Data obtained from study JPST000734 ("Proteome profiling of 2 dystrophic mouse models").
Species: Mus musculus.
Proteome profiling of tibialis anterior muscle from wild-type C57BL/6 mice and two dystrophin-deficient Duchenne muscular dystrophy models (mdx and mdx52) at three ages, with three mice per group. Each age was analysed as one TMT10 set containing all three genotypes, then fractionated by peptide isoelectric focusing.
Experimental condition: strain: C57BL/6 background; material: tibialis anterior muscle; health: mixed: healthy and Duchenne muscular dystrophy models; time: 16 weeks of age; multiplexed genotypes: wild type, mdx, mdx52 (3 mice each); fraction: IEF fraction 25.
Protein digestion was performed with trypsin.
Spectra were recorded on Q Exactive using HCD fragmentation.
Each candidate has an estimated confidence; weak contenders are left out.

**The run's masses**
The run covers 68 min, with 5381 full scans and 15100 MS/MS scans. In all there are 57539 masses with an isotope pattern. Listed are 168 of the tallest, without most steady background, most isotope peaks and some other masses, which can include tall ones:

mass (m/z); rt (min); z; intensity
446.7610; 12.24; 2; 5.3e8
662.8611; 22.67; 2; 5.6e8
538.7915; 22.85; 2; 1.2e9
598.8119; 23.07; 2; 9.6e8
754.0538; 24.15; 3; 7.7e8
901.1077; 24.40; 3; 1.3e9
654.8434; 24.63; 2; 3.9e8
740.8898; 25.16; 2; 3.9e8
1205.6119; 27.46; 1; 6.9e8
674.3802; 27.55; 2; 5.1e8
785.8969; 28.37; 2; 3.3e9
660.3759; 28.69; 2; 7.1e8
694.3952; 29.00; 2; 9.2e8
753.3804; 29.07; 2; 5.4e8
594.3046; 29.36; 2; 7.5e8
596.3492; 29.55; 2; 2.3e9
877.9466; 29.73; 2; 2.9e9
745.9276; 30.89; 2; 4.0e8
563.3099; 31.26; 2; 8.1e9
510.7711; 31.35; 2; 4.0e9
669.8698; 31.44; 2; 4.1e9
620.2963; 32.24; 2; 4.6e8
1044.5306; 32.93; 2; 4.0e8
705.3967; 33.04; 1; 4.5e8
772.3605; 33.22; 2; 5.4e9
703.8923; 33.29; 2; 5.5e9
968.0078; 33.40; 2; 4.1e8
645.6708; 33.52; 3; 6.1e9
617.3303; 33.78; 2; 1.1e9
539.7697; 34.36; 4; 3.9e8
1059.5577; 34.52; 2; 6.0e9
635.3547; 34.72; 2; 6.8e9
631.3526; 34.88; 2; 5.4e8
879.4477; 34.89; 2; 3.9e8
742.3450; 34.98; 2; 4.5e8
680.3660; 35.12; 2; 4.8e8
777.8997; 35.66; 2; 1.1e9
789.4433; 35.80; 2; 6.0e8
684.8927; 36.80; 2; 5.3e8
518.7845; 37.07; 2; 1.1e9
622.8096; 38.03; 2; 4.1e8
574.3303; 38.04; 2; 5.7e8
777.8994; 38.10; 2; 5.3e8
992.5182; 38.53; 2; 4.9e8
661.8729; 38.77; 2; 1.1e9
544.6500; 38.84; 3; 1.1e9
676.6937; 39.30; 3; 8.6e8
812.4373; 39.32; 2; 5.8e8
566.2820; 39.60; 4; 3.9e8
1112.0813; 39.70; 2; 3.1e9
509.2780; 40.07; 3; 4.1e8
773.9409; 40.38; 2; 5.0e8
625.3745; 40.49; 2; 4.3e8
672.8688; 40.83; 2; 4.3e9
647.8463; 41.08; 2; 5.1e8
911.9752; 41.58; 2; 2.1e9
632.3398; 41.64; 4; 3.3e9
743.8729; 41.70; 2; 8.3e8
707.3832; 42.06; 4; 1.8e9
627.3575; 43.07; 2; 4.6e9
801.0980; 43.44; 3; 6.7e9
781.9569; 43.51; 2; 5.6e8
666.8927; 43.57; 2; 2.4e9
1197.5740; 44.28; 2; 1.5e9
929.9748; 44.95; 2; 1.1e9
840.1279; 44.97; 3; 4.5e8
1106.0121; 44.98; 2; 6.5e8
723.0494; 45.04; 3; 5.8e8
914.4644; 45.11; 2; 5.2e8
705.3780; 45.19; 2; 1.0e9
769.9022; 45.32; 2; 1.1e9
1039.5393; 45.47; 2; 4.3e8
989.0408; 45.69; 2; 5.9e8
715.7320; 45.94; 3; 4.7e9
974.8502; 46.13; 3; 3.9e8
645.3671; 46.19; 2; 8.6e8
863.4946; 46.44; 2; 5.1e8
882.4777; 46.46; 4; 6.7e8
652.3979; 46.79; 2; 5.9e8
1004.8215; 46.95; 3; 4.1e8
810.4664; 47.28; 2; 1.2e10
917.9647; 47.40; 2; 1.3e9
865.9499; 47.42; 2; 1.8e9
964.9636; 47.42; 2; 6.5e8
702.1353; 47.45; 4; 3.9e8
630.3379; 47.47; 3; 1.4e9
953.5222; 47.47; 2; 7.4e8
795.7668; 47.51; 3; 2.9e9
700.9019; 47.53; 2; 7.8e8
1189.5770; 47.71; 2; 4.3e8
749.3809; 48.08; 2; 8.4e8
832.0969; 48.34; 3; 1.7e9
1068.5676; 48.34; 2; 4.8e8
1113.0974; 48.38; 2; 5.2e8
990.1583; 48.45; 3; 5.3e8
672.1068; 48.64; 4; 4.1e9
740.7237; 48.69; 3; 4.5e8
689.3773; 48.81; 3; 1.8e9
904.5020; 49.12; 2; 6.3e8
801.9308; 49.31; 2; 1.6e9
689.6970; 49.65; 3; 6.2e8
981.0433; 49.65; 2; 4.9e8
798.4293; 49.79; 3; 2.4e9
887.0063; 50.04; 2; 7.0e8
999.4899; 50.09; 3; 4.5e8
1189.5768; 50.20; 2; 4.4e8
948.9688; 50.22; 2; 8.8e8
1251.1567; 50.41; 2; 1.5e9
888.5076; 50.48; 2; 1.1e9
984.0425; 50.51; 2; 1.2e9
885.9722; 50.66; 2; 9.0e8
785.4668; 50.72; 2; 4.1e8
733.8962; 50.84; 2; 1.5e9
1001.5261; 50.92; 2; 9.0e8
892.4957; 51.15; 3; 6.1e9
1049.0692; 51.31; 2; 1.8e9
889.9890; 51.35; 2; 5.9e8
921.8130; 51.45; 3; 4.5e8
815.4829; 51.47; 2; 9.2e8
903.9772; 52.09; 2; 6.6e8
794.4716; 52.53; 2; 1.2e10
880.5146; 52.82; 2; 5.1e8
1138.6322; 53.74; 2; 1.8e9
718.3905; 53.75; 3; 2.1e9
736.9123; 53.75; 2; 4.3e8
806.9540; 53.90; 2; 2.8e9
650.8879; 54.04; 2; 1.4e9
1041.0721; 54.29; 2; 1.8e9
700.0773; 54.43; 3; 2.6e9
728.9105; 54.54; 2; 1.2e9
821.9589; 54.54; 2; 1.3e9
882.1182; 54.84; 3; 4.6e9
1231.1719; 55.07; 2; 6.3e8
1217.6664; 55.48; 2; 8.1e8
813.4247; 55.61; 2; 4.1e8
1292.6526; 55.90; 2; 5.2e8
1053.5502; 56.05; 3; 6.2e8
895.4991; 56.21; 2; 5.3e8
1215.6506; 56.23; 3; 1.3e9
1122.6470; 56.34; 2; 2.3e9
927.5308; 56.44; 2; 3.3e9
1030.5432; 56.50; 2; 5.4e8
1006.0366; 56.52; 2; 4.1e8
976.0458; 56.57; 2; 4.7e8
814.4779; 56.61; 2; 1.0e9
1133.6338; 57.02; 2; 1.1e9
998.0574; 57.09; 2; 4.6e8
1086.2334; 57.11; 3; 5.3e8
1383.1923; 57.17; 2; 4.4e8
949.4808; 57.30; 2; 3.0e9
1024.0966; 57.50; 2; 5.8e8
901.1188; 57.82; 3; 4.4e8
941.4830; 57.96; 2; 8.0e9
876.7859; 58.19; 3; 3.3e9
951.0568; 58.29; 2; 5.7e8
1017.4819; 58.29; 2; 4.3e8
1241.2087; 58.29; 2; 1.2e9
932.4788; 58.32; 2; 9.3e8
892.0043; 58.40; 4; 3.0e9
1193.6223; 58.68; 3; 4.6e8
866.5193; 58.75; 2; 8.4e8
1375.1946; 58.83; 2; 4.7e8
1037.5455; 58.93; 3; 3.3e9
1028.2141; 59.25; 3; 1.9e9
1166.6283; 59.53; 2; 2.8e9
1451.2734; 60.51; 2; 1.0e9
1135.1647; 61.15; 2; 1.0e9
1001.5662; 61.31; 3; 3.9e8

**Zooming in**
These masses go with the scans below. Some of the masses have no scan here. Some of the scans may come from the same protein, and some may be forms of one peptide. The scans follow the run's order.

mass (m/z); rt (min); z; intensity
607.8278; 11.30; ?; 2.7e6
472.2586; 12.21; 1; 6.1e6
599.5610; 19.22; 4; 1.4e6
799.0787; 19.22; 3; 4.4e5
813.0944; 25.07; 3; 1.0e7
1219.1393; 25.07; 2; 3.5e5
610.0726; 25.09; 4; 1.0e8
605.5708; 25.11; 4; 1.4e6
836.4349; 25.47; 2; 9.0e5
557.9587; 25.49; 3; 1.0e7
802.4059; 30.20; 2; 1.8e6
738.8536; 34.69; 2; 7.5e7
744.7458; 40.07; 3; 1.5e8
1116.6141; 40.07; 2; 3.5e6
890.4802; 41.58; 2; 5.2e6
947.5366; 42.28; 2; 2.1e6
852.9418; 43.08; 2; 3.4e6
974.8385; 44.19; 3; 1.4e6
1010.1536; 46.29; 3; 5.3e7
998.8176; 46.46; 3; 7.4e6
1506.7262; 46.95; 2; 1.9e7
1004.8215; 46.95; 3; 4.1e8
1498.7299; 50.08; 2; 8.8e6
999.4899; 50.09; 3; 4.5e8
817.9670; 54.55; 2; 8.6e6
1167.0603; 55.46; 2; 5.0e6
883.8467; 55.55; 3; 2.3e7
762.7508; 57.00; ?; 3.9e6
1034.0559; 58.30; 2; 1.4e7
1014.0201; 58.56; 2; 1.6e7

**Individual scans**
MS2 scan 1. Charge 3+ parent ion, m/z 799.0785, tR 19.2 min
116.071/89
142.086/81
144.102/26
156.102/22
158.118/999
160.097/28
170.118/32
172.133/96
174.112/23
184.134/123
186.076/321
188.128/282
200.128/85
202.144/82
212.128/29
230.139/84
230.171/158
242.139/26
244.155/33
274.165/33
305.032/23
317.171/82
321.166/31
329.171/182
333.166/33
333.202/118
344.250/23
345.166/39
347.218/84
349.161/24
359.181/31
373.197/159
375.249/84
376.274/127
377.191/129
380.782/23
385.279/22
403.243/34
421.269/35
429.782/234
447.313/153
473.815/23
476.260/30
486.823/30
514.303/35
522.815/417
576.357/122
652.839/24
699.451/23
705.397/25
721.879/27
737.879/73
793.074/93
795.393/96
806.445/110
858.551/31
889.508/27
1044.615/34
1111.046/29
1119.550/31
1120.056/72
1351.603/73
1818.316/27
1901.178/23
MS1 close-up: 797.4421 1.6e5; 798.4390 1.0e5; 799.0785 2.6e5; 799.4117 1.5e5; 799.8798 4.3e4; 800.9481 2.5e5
Putative peptide: (tmt)-RK(tmt)DADGEEDDTEEAK(tmt) 99%
From: RNA helicase aquarius (Aqr, Q8CFQ3)
Labelled peaks: 230.171 = tag ion; 376.274 = y1; 421.269 = b3-17^2; 429.782 = b3^2; 447.313 = y2; 514.303 = b5-17^2; 522.815 = b5^2; 576.357 = y3; 705.397 = y4; 737.879 = b9^2; 793.074 = p-18^3; 795.393 = b10^2; 806.445 = y5; 858.551 = b3; 1044.615 = b5; 1351.603 = y10

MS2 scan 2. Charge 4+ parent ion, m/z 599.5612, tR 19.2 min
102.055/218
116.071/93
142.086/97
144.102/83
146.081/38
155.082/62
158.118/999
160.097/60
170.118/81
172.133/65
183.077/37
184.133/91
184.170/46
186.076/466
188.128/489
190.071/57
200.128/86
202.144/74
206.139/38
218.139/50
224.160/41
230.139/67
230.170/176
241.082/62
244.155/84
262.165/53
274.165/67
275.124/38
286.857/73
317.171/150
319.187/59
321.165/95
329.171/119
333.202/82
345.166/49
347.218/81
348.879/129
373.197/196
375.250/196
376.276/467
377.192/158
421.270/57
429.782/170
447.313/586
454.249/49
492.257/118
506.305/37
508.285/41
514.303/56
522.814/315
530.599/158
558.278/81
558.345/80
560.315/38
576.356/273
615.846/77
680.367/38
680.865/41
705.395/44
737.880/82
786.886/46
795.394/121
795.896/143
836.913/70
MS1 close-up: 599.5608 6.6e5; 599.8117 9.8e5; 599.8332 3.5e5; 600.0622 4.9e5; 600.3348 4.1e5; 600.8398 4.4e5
The same neutral mass as scan 1, at another charge and at about the same time. Recurring here: scan 1's b3^2, b5^2, b9^2, b10^2, y1, y2, y3 and y4.
Putative peptide: (tmt)-RK(tmt)DADGEEDDTEEAK(tmt) 99%
From: RNA helicase aquarius (Aqr, Q8CFQ3)
Labelled peaks: 102.055 = immonium E; 224.160 = y2^2; 230.170 = tag ion; 286.857 = b3^3; 348.879 = b5^3; 376.276 = y1; 421.270 = b3-17^2; 429.782 = b3^2; 447.313 = y2; 492.257 = b9^3; 514.303 = b5-17^2; 522.814 = b5^2; 530.599 = b10^3; 558.345 = y3-18; 576.356 = y3; 615.846 = b7^2; 680.367 = b8^2; 680.865 = b8^2 M+1; 705.395 = y4; 737.880 = b9^2; 786.886 = b10-17^2; 795.394 = b10^2; 795.896 = b10^2 M+1; 836.913 = b11-18^2

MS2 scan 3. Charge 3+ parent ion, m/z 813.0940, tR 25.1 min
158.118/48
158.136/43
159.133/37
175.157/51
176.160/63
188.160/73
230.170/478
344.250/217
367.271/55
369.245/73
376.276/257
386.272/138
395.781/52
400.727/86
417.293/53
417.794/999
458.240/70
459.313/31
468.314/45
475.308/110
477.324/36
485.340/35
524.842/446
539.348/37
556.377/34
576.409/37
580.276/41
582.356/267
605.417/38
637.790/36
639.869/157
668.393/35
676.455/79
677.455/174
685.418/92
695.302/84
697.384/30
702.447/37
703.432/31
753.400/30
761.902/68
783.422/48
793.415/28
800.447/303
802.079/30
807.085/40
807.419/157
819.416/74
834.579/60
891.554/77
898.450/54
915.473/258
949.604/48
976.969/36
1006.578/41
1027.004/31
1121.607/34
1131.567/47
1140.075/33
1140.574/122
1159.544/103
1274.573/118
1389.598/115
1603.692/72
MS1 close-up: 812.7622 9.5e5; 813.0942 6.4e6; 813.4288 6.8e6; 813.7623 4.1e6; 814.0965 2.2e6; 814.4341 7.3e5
Putative peptide: (tmt)-RVAEDDEDDDVDTK(tmt)K(tmt) 99%
From: Prothymosin alpha (Ptma, P26350)
Labelled peaks: 230.170 = tag ion; 367.271 = y2^2; 376.276 = y1; 386.272 = b1; 400.727 = b5^2; 417.794 = y3^2; 458.240 = b6^2; 459.313 = internal-TK(tmt); 468.314 = b2-17; 475.308 = y4^2; 485.340 = b2; 524.842 = y5^2; 539.348 = b3-17; 556.377 = b3; 580.276 = b8^2; 582.356 = y6^2; 637.790 = b9^2; 639.869 = y7^2; 668.393 = b4-17; 685.418 = b4; 695.302 = b10^2; 697.384 = y8^2; 761.902 = y9^2; 783.422 = b5-17; 800.447 = b5; 807.085 = p-18^3; 807.419 = p-17^3; 819.416 = y10^2; 834.579 = y3; 898.450 = b6-17; 915.473 = b6; 949.604 = y4; 976.969 = y13^2; 1159.544 = b8; 1274.573 = b9; 1389.598 = b10; 1603.692 = b12

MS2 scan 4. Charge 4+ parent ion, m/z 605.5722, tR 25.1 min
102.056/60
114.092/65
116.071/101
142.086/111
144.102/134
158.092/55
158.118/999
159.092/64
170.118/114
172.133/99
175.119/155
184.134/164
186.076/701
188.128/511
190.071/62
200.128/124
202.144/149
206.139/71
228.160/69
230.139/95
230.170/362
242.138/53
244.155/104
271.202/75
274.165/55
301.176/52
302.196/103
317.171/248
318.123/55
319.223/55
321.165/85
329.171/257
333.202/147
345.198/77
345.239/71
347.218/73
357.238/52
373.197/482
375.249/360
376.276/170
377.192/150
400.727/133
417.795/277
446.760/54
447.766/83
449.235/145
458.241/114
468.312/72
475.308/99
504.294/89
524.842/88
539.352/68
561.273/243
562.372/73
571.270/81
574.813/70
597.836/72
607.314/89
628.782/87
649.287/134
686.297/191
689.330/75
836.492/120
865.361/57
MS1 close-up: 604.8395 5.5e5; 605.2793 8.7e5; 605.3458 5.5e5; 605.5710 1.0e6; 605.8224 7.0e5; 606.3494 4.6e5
Against scan 3, the neutral mass is about 18.00 Da lighter. Recurring here: scan 3's b5^2, y1, y3^2, y4^2 and y5^2. Moved by the same mass, divided by the ion's charge: that scan's b6^2 to 449.235, b8^2 to 571.270, b9^2 to 628.782, b10^2 to 686.297.
Putative peptide: (tmt)-RVAEDD(-h2o)EDDDVDTK(tmt)K(tmt) 50% / (tmt)-RVAEDDED(-h2o)DDVDTK(tmt)K(tmt) 30%
The doubt is over which residue is modified.
From: Prothymosin alpha (Ptma, P26350), if the peptide is right
Labelled peaks under the best match: 102.056 = immonium E; 230.170 = tag ion; 376.276 = y1; 400.727 = b5^2; 417.795 = y3^2; 449.235 = b6^2; 468.312 = b2-17; 475.308 = y4^2; 524.842 = y5^2; 539.352 = b3-17; 571.270 = b8^2; 628.782 = b9^2; 686.297 = b10^2

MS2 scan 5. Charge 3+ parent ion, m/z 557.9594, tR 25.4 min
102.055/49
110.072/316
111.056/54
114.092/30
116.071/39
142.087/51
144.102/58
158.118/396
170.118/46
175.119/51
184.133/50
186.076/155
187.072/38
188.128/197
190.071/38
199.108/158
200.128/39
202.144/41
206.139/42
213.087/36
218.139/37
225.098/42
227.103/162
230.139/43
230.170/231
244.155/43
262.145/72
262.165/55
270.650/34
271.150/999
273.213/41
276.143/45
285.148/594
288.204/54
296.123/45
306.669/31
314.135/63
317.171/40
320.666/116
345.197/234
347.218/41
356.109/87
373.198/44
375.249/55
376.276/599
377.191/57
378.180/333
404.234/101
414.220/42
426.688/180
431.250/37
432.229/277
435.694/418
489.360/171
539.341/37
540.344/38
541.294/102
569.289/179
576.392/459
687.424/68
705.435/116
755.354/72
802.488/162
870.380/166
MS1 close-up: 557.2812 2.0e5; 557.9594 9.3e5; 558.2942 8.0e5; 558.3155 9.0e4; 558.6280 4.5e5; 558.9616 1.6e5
Putative peptide: (tmt)-DSHADDPESIK(tmt) 99%
From: Eukaryotic translation initiation factor 4 gamma 3 (Eif4g3, Q80XI3)
Labelled peaks: 102.055 = immonium E; 110.072 = immonium H; 187.072 = internal-AD; 199.108 = internal-PE-28; 213.087 = internal-DP; 225.098 = internal-SH; 227.103 = internal-PE; 230.170 = tag ion; 276.143 = b3-18^2; 285.148 = b3^2; 296.123 = internal-PES-18; 314.135 = internal-PES; 320.666 = b4^2; 345.197 = b1; 376.276 = y1; 378.180 = b5^2; 404.234 = a2; 414.220 = b2-18; 426.688 = b6-18^2; 432.229 = b2; 435.694 = b6^2; 489.360 = y2; 541.294 = a3; 569.289 = b3; 576.392 = y3; 687.424 = y4-18; 705.435 = y4; 755.354 = b5; 802.488 = y5; 870.380 = b6

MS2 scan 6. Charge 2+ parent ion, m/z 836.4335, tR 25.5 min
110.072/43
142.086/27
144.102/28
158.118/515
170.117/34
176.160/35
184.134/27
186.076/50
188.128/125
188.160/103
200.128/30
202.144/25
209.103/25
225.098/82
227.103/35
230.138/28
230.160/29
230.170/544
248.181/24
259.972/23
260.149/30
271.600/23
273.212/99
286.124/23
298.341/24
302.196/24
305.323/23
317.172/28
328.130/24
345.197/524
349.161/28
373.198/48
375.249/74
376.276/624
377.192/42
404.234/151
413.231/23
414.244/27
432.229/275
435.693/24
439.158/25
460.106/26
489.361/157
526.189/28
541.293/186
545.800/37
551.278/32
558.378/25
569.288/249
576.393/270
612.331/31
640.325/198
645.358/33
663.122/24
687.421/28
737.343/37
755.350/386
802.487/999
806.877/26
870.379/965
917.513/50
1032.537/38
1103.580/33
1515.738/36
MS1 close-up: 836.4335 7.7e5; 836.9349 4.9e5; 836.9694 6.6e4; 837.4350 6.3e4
Same neutral mass as scan 5, at another charge and at about the same time. Shared peaks include that scan's b3, b5, b6, b6^2, y1, y2, y3 and y5.
Putative peptide: (tmt)-DSHADDPESIK(tmt) 99%
From: Eukaryotic translation initiation factor 4 gamma 3 (Eif4g3, Q80XI3)
Labelled peaks: 110.072 = immonium H; 209.103 = internal-HA; 225.098 = internal-SH; 227.103 = internal-PE; 230.170 = tag ion; 345.197 = b1; 376.276 = y1; 404.234 = a2; 432.229 = b2; 435.693 = b6^2; 439.158 = internal-HADD; 489.361 = y2; 541.293 = a3; 551.278 = b3-18; 558.378 = y3-18; 569.288 = b3; 576.393 = y3; 612.331 = a4; 640.325 = b4; 687.421 = y4-18; 737.343 = b5-18; 755.350 = b5; 802.487 = y5; 870.379 = b6; 917.513 = y6; 1032.537 = y7; 1103.580 = y8

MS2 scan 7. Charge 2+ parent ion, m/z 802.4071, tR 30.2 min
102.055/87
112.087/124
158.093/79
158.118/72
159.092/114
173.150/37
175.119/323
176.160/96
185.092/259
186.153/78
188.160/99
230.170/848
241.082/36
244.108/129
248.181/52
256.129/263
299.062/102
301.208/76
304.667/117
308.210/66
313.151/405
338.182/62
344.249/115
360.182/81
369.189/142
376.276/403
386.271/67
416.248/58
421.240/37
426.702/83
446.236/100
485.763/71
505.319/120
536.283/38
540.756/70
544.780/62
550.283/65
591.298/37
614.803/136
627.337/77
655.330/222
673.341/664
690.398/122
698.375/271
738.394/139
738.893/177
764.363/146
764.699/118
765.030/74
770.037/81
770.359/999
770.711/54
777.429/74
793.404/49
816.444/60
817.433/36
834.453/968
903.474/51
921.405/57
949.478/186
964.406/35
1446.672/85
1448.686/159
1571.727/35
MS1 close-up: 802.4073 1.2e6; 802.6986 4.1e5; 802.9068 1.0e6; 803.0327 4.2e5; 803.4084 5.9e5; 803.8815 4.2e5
Putative peptide: (ac)-AAAGWRDGSGQEK(tmt) 99%
From: Ras-related protein R-Ras2 (Rras2, P62071)
Labelled peaks: 102.055 = immonium E; 112.087 = immonium R-17; 159.092 = immonium W; 185.092 = b2; 230.170 = tag ion; 244.108 = internal-GW; 256.129 = b3; 313.151 = b4; 376.276 = y1; 505.319 = y2; 544.780 = y8-17^2; 627.337 = a6; 655.330 = b6; 690.398 = y4; 770.359 = b7; 777.429 = y5; 793.404 = p-18^2; 816.444 = y6-18; 817.433 = y6-17; 834.453 = y6; 949.478 = y7

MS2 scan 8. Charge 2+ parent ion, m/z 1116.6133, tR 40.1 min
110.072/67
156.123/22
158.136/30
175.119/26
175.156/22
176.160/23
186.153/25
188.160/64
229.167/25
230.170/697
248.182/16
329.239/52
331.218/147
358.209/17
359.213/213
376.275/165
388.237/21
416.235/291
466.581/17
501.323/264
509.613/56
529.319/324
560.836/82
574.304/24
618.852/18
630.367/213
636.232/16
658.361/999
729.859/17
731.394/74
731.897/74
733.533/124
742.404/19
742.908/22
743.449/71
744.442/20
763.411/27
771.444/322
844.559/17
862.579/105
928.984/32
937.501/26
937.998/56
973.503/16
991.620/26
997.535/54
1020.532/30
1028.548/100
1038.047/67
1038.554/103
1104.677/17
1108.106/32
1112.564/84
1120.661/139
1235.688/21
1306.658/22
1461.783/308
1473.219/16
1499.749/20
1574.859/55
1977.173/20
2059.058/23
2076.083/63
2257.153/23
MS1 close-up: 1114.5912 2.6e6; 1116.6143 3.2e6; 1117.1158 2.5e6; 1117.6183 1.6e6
Putative peptide: (tmt)-EGLELPEDEEEK(tmt)K(tmt) 99%
From: Heat shock protein HSP 90-beta (Hsp90ab1, P11499) (or a close relative)
Labelled peaks: 230.170 = tag ion; 331.218 = a1; 359.213 = b1; 376.275 = y1; 388.237 = a2; 416.235 = b2; 501.323 = a3; 529.319 = b3; 630.367 = a4; 658.361 = b4; 731.394 = y8^2; 731.897 = y8^2 M+1; 733.533 = y2; 743.449 = a5; 771.444 = b5; 844.559 = y3-18; 862.579 = y3; 928.984 = b12^2; 937.501 = y12^2; 937.998 = y12^2 M+1; 991.620 = y4; 997.535 = b7; 1108.106 = p-17^2; 1112.564 = b8; 1120.661 = y5; 1235.688 = y6; 1461.783 = y8; 1574.859 = y9

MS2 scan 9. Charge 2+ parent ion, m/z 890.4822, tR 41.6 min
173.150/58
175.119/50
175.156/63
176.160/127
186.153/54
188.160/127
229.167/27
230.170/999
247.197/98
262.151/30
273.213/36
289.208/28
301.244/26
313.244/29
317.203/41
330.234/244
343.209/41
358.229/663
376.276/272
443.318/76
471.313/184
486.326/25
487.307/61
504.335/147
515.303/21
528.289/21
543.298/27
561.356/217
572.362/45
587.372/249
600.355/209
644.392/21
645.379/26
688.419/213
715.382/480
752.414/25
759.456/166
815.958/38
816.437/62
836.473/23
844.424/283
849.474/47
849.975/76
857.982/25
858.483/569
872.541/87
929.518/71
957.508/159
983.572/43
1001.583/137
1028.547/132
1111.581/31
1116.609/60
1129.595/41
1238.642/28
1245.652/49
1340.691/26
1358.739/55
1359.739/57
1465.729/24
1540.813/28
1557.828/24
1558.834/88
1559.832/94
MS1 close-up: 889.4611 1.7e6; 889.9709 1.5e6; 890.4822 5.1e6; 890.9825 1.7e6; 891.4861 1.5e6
Putative peptide: (tmt)-QLEDELATM(ox)QK(tmt) 99%
From: Tropomyosin alpha-3 chain (Tpm3, P21107)
Labelled peaks: 230.170 = tag ion; 330.234 = a1; 358.229 = b1; 376.276 = y1; 443.318 = a2; 471.313 = b2; 486.326 = y2-18; 487.307 = y2-17; 504.335 = y2; 572.362 = a3; 587.372 = y3-64; 600.355 = b3; 688.419 = y4-64; 715.382 = b4; 752.414 = y4; 759.456 = y5-64; 844.424 = b5; 858.483 = p-64^2; 872.541 = y6-64; 929.518 = a6; 957.508 = b6; 1001.583 = y7-64; 1028.547 = b7; 1111.581 = b8-18; 1116.609 = y8-64; 1129.595 = b8; 1245.652 = y9-64; 1340.691 = b10-64; 1358.739 = y10-64; 1359.739 = y10-64 M+1

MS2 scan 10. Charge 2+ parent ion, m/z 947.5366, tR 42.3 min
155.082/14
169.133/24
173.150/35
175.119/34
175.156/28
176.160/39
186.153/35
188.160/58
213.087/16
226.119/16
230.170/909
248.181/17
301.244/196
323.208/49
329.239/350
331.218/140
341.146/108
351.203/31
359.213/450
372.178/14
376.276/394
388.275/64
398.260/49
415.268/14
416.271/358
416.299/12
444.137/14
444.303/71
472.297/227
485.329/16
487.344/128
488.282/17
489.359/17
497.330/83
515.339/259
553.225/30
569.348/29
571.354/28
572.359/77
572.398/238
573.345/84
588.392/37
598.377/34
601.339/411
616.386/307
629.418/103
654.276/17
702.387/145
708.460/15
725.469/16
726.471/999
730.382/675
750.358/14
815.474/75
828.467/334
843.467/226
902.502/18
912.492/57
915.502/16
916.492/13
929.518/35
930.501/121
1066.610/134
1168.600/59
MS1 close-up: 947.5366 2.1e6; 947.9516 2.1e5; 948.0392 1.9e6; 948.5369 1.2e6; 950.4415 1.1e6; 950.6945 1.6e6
Putative peptide: (tmt)-VSVTPDPQDPGPVK(tmt) 99%
From: Myosin light chain kinase 2, skeletal/cardiac muscle (Mylk2, Q8VCR8)
Labelled peaks: 155.082 = internal-PG; 213.087 = internal-PD; 226.119 = internal-PQ; 230.170 = tag ion; 301.244 = a1; 329.239 = b1; 341.146 = internal-DPQ; 351.203 = internal-PGPV; 376.276 = y1; 388.275 = a2; 398.260 = b2-18; 416.271 = b2; 487.344 = a3; 497.330 = b3-18; 515.339 = b3; 553.225 = internal-PDPQD; 572.398 = y3; 588.392 = a4; 598.377 = b4-18; 616.386 = b4; 629.418 = y4; 726.471 = y5; 828.467 = b6; 1066.610 = y8; 1168.600 = b9

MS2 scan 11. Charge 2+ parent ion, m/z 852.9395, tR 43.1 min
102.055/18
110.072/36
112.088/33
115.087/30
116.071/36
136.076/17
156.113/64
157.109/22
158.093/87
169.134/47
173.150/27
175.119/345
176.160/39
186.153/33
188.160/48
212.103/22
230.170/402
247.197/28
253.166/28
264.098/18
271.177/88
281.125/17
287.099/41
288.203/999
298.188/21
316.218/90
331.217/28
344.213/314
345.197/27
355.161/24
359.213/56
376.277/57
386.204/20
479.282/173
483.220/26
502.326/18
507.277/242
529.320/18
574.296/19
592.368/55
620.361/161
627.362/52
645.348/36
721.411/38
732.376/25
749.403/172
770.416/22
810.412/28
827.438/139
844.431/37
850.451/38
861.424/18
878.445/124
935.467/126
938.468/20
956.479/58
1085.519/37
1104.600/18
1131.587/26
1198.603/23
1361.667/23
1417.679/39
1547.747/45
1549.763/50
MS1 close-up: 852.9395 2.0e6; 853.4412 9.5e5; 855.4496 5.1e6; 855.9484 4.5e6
Putative peptide: (tmt)-NYLEEGPVGNDIR 99%
From: AMP deaminase 1 (Ampd1, Q3V1D3)
Labelled peaks: 102.055 = immonium E; 112.088 = immonium R-17; 136.076 = immonium Y; 157.109 = y1-18; 158.093 = y1-17; 175.119 = y1; 230.170 = tag ion; 271.177 = y2-17; 287.099 = internal-GND; 288.203 = y2; 316.218 = a1; 344.213 = b1; 386.204 = y3-17; 479.282 = a2; 483.220 = internal-PVGND; 507.277 = b2; 574.296 = y5; 592.368 = a3; 620.361 = b3; 721.411 = a4; 732.376 = b4-17; 749.403 = b4; 770.416 = y7; 810.412 = y8-17; 827.438 = y8; 844.431 = p-17^2; 850.451 = a5; 861.424 = b5-17; 878.445 = b5; 935.467 = b6; 938.468 = y9-18; 956.479 = y9; 1085.519 = y10; 1131.587 = b8; 1198.603 = y11; 1361.667 = y12; 1417.679 = b11

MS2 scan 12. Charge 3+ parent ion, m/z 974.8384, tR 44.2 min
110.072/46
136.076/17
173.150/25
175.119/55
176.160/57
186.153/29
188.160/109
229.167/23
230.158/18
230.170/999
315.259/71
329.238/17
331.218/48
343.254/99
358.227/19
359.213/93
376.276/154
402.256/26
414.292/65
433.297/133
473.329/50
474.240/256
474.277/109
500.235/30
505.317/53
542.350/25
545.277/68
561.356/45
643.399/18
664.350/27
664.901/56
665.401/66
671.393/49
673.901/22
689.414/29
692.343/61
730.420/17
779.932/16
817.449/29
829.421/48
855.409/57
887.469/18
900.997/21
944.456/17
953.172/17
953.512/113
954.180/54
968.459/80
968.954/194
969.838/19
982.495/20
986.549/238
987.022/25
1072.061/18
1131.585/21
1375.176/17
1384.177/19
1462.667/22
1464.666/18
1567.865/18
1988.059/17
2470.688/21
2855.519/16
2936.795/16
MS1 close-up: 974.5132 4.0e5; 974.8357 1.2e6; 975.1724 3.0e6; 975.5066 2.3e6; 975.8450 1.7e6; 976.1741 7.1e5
Putative peptide: unidentified

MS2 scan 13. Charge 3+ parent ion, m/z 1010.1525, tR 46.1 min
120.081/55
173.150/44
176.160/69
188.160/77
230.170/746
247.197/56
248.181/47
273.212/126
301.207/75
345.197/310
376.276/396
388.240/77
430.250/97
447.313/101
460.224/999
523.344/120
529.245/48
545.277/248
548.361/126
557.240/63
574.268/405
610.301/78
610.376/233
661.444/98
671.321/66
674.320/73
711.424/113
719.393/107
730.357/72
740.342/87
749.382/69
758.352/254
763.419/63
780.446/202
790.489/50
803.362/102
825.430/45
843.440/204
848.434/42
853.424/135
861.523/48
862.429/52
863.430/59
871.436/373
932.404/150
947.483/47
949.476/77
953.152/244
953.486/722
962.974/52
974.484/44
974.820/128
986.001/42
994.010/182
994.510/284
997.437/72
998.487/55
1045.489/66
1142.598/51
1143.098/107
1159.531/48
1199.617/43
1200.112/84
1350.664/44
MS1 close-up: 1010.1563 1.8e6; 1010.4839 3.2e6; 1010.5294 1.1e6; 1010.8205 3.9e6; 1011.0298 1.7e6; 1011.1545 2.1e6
Putative peptide: not identified

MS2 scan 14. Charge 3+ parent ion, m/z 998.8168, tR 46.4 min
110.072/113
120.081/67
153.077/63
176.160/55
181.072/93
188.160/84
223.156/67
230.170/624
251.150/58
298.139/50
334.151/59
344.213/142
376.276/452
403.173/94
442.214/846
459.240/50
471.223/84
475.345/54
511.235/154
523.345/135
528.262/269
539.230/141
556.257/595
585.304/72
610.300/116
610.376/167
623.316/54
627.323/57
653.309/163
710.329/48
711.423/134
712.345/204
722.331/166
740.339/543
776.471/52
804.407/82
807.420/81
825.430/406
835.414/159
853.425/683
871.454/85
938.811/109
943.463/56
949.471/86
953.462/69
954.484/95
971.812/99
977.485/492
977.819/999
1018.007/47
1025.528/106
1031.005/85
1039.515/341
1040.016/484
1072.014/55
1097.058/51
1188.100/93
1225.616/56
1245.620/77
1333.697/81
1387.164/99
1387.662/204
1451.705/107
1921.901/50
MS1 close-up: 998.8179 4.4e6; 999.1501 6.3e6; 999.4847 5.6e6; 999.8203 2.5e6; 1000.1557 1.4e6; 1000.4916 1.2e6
Putative peptide: (tmt)-D(-h2o)DNPSLPPFERPEAEAM(ox)C(cam)TSFK(tmt) 45% / (tmt)-DD(-h2o)NPSLPPFERPEAEAM(ox)C(cam)TSFK(tmt) 45%
The doubt is over which residue is modified.
From: Albumin (Alb, P07724)
Labelled peaks under the best match: 120.081 = immonium F; 230.170 = tag ion; 298.139 = internal-PEA; 376.276 = y1; 442.214 = b2; 471.223 = internal-PPFE; 523.345 = y2; 528.262 = a3; 539.230 = b3-17; 556.257 = b3; 610.376 = y3; 627.323 = internal-PPFER; 653.309 = b4; 711.423 = y4; 712.345 = a5; 722.331 = b5-18; 740.339 = b5; 825.430 = a6; 835.414 = b6-18; 853.425 = b6; 871.454 = y5; 953.462 = b15^2; 977.485 = p-64^3; 977.819 = p-64^3 M+1; 1025.528 = y7-64; 1225.616 = y9-64; 1451.705 = y11-64

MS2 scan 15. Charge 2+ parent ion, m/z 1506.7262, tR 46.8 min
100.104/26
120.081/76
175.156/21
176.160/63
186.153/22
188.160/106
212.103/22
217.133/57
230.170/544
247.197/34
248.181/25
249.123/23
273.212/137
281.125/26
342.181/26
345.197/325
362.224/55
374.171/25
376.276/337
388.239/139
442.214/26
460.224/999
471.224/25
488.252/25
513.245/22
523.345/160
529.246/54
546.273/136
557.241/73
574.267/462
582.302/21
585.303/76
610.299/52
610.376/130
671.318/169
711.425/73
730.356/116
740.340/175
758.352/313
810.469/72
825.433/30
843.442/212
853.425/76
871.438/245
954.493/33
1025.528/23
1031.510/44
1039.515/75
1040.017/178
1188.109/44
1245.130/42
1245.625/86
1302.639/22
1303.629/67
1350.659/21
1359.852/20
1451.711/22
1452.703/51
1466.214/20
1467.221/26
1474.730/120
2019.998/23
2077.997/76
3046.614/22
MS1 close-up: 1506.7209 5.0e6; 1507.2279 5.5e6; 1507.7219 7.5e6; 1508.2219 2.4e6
Putative peptide: (tmt)-DDNPSLPPFERPEAEAM(ox)C(cam)TSFK(tmt) 90%
From: Albumin (Alb, P07724)
Labelled peaks: 120.081 = immonium F; 212.103 = internal-NP; 230.170 = tag ion; 342.181 = internal-PPF; 345.197 = b1; 374.171 = internal-PFE; 376.276 = y1; 442.214 = b2-18; 460.224 = b2; 471.224 = internal-PPFE; 523.345 = y2; 546.273 = a3; 557.241 = b3-17; 574.267 = b3; 610.376 = y3; 671.318 = b4; 711.425 = y4; 730.356 = a5; 740.340 = b5-18; 758.352 = b5; 843.442 = a6; 853.425 = b6-18; 871.438 = b6; 954.493 = y6-64; 1025.528 = y7-64; 1451.711 = y11-64; 1474.730 = p-64^2; 2077.997 = b17-64

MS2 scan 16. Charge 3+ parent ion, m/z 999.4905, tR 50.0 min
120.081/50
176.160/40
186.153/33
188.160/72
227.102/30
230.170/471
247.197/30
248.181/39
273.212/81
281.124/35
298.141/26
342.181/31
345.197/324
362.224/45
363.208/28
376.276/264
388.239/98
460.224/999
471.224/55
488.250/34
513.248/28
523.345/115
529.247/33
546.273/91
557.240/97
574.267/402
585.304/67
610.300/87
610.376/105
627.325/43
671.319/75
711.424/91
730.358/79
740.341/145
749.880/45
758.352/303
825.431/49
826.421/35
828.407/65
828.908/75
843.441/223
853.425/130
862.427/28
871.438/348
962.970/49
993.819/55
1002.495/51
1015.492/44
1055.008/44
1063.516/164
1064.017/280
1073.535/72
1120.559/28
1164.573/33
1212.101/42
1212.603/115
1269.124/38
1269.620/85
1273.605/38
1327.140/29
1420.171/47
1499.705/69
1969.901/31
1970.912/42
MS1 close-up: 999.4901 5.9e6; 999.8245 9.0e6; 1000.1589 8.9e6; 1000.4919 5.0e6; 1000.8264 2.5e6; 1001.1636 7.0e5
Compared with scan 15, this peptide measures about 15.99 Da lighter. Shared peaks include scan 15's b3, b4, b5, b6, y1, y2, y3 and y4.
Putative peptide: (tmt)-DDNPSLPPFERPEAEAMC(cam)TSFK(tmt) 99%
From: Albumin (Alb, P07724)
Labelled peaks: 120.081 = immonium F; 227.102 = internal-PE; 230.170 = tag ion; 298.141 = internal-PEA; 342.181 = internal-PPF; 345.197 = b1; 376.276 = y1; 460.224 = b2; 471.224 = internal-PPFE; 523.345 = y2; 546.273 = a3; 557.240 = b3-17; 574.267 = b3; 610.376 = y3; 627.325 = internal-PPFER; 671.319 = b4; 711.424 = y4; 730.358 = a5; 740.341 = b5-18; 758.352 = b5; 828.407 = y12^2; 828.908 = y12^2 M+1; 843.441 = a6; 853.425 = b6-18; 862.427 = b13^2; 871.438 = b6; 993.819 = p-17^3; 1002.495 = y6; 1063.516 = b17^2; 1064.017 = b17^2 M+1; 1073.535 = y7; 1212.101 = y19^2; 1212.603 = b9; 1269.124 = y20^2; 1269.620 = y20^2 M+1; 1273.605 = y9; 1499.705 = y11

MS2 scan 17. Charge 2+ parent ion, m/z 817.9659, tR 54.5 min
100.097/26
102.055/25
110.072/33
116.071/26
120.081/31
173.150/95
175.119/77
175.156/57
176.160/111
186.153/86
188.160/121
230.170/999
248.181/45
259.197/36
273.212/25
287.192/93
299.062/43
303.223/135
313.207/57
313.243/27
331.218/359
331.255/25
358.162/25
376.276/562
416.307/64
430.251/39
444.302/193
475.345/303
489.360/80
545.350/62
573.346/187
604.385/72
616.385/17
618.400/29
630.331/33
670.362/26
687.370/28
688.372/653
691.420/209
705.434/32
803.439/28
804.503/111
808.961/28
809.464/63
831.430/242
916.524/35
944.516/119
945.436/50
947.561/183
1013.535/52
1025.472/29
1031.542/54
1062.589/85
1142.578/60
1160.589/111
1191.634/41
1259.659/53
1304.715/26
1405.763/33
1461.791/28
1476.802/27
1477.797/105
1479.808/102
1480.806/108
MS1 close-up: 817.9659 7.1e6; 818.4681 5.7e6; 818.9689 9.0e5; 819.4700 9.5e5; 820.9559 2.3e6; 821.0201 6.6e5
Putative peptide: (tmt)-TLEEEVTEVK(tmt) 75%
Labelled peaks: 102.055 = immonium E; 230.170 = tag ion; 303.223 = a1; 331.218 = b1; 358.162 = internal-EEV; 376.276 = y1; 416.307 = a2; 444.302 = b2; 475.345 = y2; 545.350 = a3; 573.346 = b3; 604.385 = y3; 705.434 = y4; 803.439 = a5; 804.503 = y5; 808.961 = p-18^2; 831.430 = b5; 916.524 = y6-17; 1013.535 = b7-18; 1031.542 = b7; 1062.589 = y7; 1142.578 = b8-18; 1160.589 = b8; 1191.634 = y8; 1259.659 = b9; 1304.715 = y9

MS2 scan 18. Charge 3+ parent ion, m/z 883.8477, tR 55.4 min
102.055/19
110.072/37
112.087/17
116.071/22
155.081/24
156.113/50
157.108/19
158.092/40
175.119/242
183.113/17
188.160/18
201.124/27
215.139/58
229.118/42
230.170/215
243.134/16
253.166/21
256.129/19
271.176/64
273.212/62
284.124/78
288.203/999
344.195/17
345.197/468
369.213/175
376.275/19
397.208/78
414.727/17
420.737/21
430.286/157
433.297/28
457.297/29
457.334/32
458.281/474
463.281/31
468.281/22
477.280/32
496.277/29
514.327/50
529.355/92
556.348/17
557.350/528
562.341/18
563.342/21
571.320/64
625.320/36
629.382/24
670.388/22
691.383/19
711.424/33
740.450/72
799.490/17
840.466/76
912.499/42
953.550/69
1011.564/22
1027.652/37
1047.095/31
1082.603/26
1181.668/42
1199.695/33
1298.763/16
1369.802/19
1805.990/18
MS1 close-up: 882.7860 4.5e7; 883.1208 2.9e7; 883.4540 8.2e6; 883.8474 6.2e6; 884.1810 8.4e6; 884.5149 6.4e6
Putative peptide: (tmt)-DIVPGDIVEIAVGDK(tmt)VPADIR 99%
From: Sarcoplasmic/endoplasmic reticulum calcium ATPase 2 (Atp2a2, O55143)
Labelled peaks: 102.055 = immonium E; 112.087 = immonium R-17; 155.081 = internal-PG; 157.108 = y1-18; 158.092 = y1-17; 175.119 = y1; 201.124 = internal-DI-28; 215.139 = internal-EI-28; 229.118 = internal-DI; 230.170 = tag ion; 243.134 = internal-EI; 271.176 = y2-17; 284.124 = internal-PAD; 288.203 = y2; 345.197 = b1; 397.208 = internal-PADI; 430.286 = a2; 457.334 = internal-K(tmt)V; 458.281 = b2; 514.327 = y7^2; 529.355 = a3; 557.350 = b3; 571.320 = y5; 629.382 = internal-VGDK(tmt); 670.388 = y6; 711.424 = b5; 1027.652 = y7; 1047.095 = y18^2; 1181.668 = b19^2; 1199.695 = y9; 1298.763 = y10; 1369.802 = y11

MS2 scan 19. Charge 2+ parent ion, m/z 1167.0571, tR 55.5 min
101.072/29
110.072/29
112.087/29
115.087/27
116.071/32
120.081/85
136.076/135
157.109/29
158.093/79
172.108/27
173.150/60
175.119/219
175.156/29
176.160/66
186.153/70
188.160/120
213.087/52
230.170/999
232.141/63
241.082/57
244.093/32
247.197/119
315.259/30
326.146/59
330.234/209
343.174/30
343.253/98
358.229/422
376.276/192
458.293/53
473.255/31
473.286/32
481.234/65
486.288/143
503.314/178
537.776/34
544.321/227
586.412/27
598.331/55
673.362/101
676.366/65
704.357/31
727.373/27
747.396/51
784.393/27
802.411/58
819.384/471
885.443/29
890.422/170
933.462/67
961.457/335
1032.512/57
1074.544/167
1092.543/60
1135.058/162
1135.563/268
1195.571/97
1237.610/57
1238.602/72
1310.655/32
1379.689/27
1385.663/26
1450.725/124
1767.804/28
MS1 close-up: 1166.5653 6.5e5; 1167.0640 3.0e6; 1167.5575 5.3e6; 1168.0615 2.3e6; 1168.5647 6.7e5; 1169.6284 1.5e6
Putative peptide: (tmt)-QQW(diox)DAAIYFM(ox)EEALQGR 90%
From: Dynamin-like GTPase OPA1, mitochondrial (Opa1, P58281)
Labelled peaks: 101.072 = immonium Q; 112.087 = immonium R-17; 120.081 = immonium F; 136.076 = immonium Y; 157.109 = y1-18; 158.093 = y1-17; 175.119 = y1; 230.170 = tag ion; 232.141 = y2; 330.234 = a1; 343.174 = y3-17; 358.229 = b1; 458.293 = a2; 473.286 = y4; 486.288 = b2; 544.321 = y5; 673.362 = y6; 676.366 = a3; 704.357 = b3; 784.393 = y7-18; 802.411 = y7; 819.384 = b4; 885.443 = y8-64; 890.422 = b5; 933.462 = a6; 961.457 = b6; 1032.512 = y9-64; 1074.544 = b7; 1135.058 = p-64^2; 1135.563 = p-64^2 M+1; 1195.571 = y10-64; 1237.610 = b8; 1379.689 = y12-64; 1450.725 = y13-64

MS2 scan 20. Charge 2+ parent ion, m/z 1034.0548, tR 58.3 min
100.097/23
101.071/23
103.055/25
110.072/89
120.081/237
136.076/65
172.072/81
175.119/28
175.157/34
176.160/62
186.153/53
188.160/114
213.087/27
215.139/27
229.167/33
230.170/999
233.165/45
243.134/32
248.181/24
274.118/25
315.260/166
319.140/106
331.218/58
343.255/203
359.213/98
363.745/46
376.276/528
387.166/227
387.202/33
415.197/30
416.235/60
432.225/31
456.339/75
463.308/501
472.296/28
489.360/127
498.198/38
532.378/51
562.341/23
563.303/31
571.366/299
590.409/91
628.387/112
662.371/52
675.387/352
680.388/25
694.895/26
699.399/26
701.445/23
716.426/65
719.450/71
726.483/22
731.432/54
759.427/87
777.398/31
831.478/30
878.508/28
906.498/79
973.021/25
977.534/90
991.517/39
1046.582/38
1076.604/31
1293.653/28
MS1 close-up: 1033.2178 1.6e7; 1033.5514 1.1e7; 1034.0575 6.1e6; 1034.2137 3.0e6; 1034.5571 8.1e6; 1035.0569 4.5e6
Putative peptide: (tmt)-ILDGMFAVC(cam)GVPDSK(tmt) 99%
From: Histidine--tRNA ligase, cytoplasmic (Hars1, Q61035)
Labelled peaks: 120.081 = immonium F; 213.087 = internal-PD; 230.170 = tag ion; 315.260 = a1; 343.255 = b1; 376.276 = y1; 456.339 = b2; 463.308 = y2; 571.366 = b3; 628.387 = b4; 675.387 = y4; 731.432 = a5; 759.427 = b5; 831.478 = y6; 906.498 = b6; 977.534 = b7; 991.517 = y7; 1076.604 = b8; 1293.653 = b10

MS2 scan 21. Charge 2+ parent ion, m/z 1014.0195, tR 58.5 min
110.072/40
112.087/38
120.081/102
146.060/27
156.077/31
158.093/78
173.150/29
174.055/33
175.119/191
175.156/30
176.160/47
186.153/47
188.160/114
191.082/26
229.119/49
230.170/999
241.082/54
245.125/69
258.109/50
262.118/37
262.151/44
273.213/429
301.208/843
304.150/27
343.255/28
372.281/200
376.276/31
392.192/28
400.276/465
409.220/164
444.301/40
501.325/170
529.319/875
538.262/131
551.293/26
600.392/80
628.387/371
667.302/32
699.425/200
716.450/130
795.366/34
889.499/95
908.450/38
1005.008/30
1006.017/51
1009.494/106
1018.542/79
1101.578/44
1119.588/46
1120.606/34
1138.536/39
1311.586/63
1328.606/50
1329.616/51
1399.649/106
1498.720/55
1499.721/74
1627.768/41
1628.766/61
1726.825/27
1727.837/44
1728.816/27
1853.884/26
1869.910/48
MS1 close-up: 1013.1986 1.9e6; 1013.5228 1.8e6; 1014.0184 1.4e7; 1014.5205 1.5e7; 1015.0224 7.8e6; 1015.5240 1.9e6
Putative peptide: (tmt)-AVEVAW(kyn)ETLQEEFSR 90%
From: Dynamin-like GTPase OPA1, mitochondrial (Opa1, P58281)
Labelled peaks: 112.087 = immonium R-17; 120.081 = immonium F; 158.093 = y1-17; 175.119 = y1; 229.119 = internal-VE; 230.170 = tag ion; 245.125 = y2-17; 258.109 = internal-QE; 262.118 = internal-AW(kyn); 262.151 = y2; 273.213 = a1; 301.208 = b1; 372.281 = a2; 392.192 = y3-17; 400.276 = b2; 409.220 = y3; 501.325 = a3; 529.319 = b3; 538.262 = y4; 600.392 = a4; 628.387 = b4; 667.302 = y5; 699.425 = b5; 795.366 = y6; 889.499 = b6; 908.450 = y7; 1005.008 = p-18^2; 1009.494 = y8; 1018.542 = b7; 1101.578 = b8-18; 1119.588 = b8; 1138.536 = y9; 1311.586 = y10-17; 1328.606 = y10; 1329.616 = y10 M+1; 1399.649 = y11; 1498.720 = y12; 1499.721 = y12 M+1; 1627.768 = y13; 1628.766 = y13 M+1; 1726.825 = y14; 1727.837 = y14 M+1

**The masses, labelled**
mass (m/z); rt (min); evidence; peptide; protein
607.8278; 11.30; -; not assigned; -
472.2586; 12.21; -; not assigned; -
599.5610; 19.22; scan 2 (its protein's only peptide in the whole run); (tmt)-RK(tmt)DADGEEDDTEEAK(tmt); Aqr (rests on one peptide)
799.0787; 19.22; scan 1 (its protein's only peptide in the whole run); (tmt)-RK(tmt)DADGEEDDTEEAK(tmt); Aqr (rests on one peptide)
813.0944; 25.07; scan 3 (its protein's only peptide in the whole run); (tmt)-RVAEDDEDDDVDTK(tmt)K(tmt); Ptma (rests on one peptide)
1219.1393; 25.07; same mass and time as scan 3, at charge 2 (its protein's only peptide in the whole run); (tmt)-RVAEDDEDDDVDTK(tmt)K(tmt); Ptma (rests on one peptide)
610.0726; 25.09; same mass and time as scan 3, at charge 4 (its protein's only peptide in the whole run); (tmt)-RVAEDDEDDDVDTK(tmt)K(tmt); Ptma (rests on one peptide)
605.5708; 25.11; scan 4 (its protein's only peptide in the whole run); (tmt)-RVAEDD(-h2o)EDDDVDTK(tmt)K(tmt) (uncertain); Ptma, if the peptide is right (rests on one peptide)
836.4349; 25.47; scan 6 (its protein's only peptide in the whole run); (tmt)-DSHADDPESIK(tmt); Eif4g3 (rests on one peptide)
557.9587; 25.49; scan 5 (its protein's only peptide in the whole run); (tmt)-DSHADDPESIK(tmt); Eif4g3 (rests on one peptide)
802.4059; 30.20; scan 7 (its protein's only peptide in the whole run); (ac)-AAAGWRDGSGQEK(tmt); Rras2 (rests on one peptide)
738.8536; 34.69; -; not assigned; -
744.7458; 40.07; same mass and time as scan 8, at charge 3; (tmt)-EGLELPEDEEEK(tmt)K(tmt); Hsp90ab1 (or a close relative)
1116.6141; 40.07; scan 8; (tmt)-EGLELPEDEEEK(tmt)K(tmt); Hsp90ab1 (or a close relative)
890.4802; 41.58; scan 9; (tmt)-QLEDELATM(ox)QK(tmt); Tpm3
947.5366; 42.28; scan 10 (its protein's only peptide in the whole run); (tmt)-VSVTPDPQDPGPVK(tmt); Mylk2 (rests on one peptide)
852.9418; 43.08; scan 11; (tmt)-NYLEEGPVGNDIR; Ampd1
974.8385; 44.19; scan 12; not assigned; -
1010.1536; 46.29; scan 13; not assigned; -
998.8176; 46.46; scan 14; (tmt)-D(-h2o)DNPSLPPFERPEAEAM(ox)C(cam)TSFK(tmt) (site uncertain); Alb
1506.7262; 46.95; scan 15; (tmt)-DDNPSLPPFERPEAEAM(ox)C(cam)TSFK(tmt); Alb
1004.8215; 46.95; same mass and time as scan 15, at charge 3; (tmt)-DDNPSLPPFERPEAEAM(ox)C(cam)TSFK(tmt); Alb
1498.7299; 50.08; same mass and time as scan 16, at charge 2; (tmt)-DDNPSLPPFERPEAEAMC(cam)TSFK(tmt); Alb
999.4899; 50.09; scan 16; (tmt)-DDNPSLPPFERPEAEAMC(cam)TSFK(tmt); Alb
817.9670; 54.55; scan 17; (tmt)-TLEEEVTEVK(tmt) (uncertain); -
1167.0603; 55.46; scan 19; (tmt)-QQW(diox)DAAIYFM(ox)EEALQGR; Opa1
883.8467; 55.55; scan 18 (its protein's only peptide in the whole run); (tmt)-DIVPGDIVEIAVGDK(tmt)VPADIR; Atp2a2 (rests on one peptide)
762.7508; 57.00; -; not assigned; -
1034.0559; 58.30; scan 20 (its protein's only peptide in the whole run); (tmt)-ILDGMFAVC(cam)GVPDSK(tmt); Hars1 (rests on one peptide)
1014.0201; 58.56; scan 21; (tmt)-AVEVAW(kyn)ETLQEEFSR; Opa1

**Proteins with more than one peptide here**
- Scans 19 and 21: 2 peptides of Dynamin-like GTPase OPA1, mitochondrial (Opa1, P58281). These scans cover residues 669-683 and 739-755 of its 960 residues.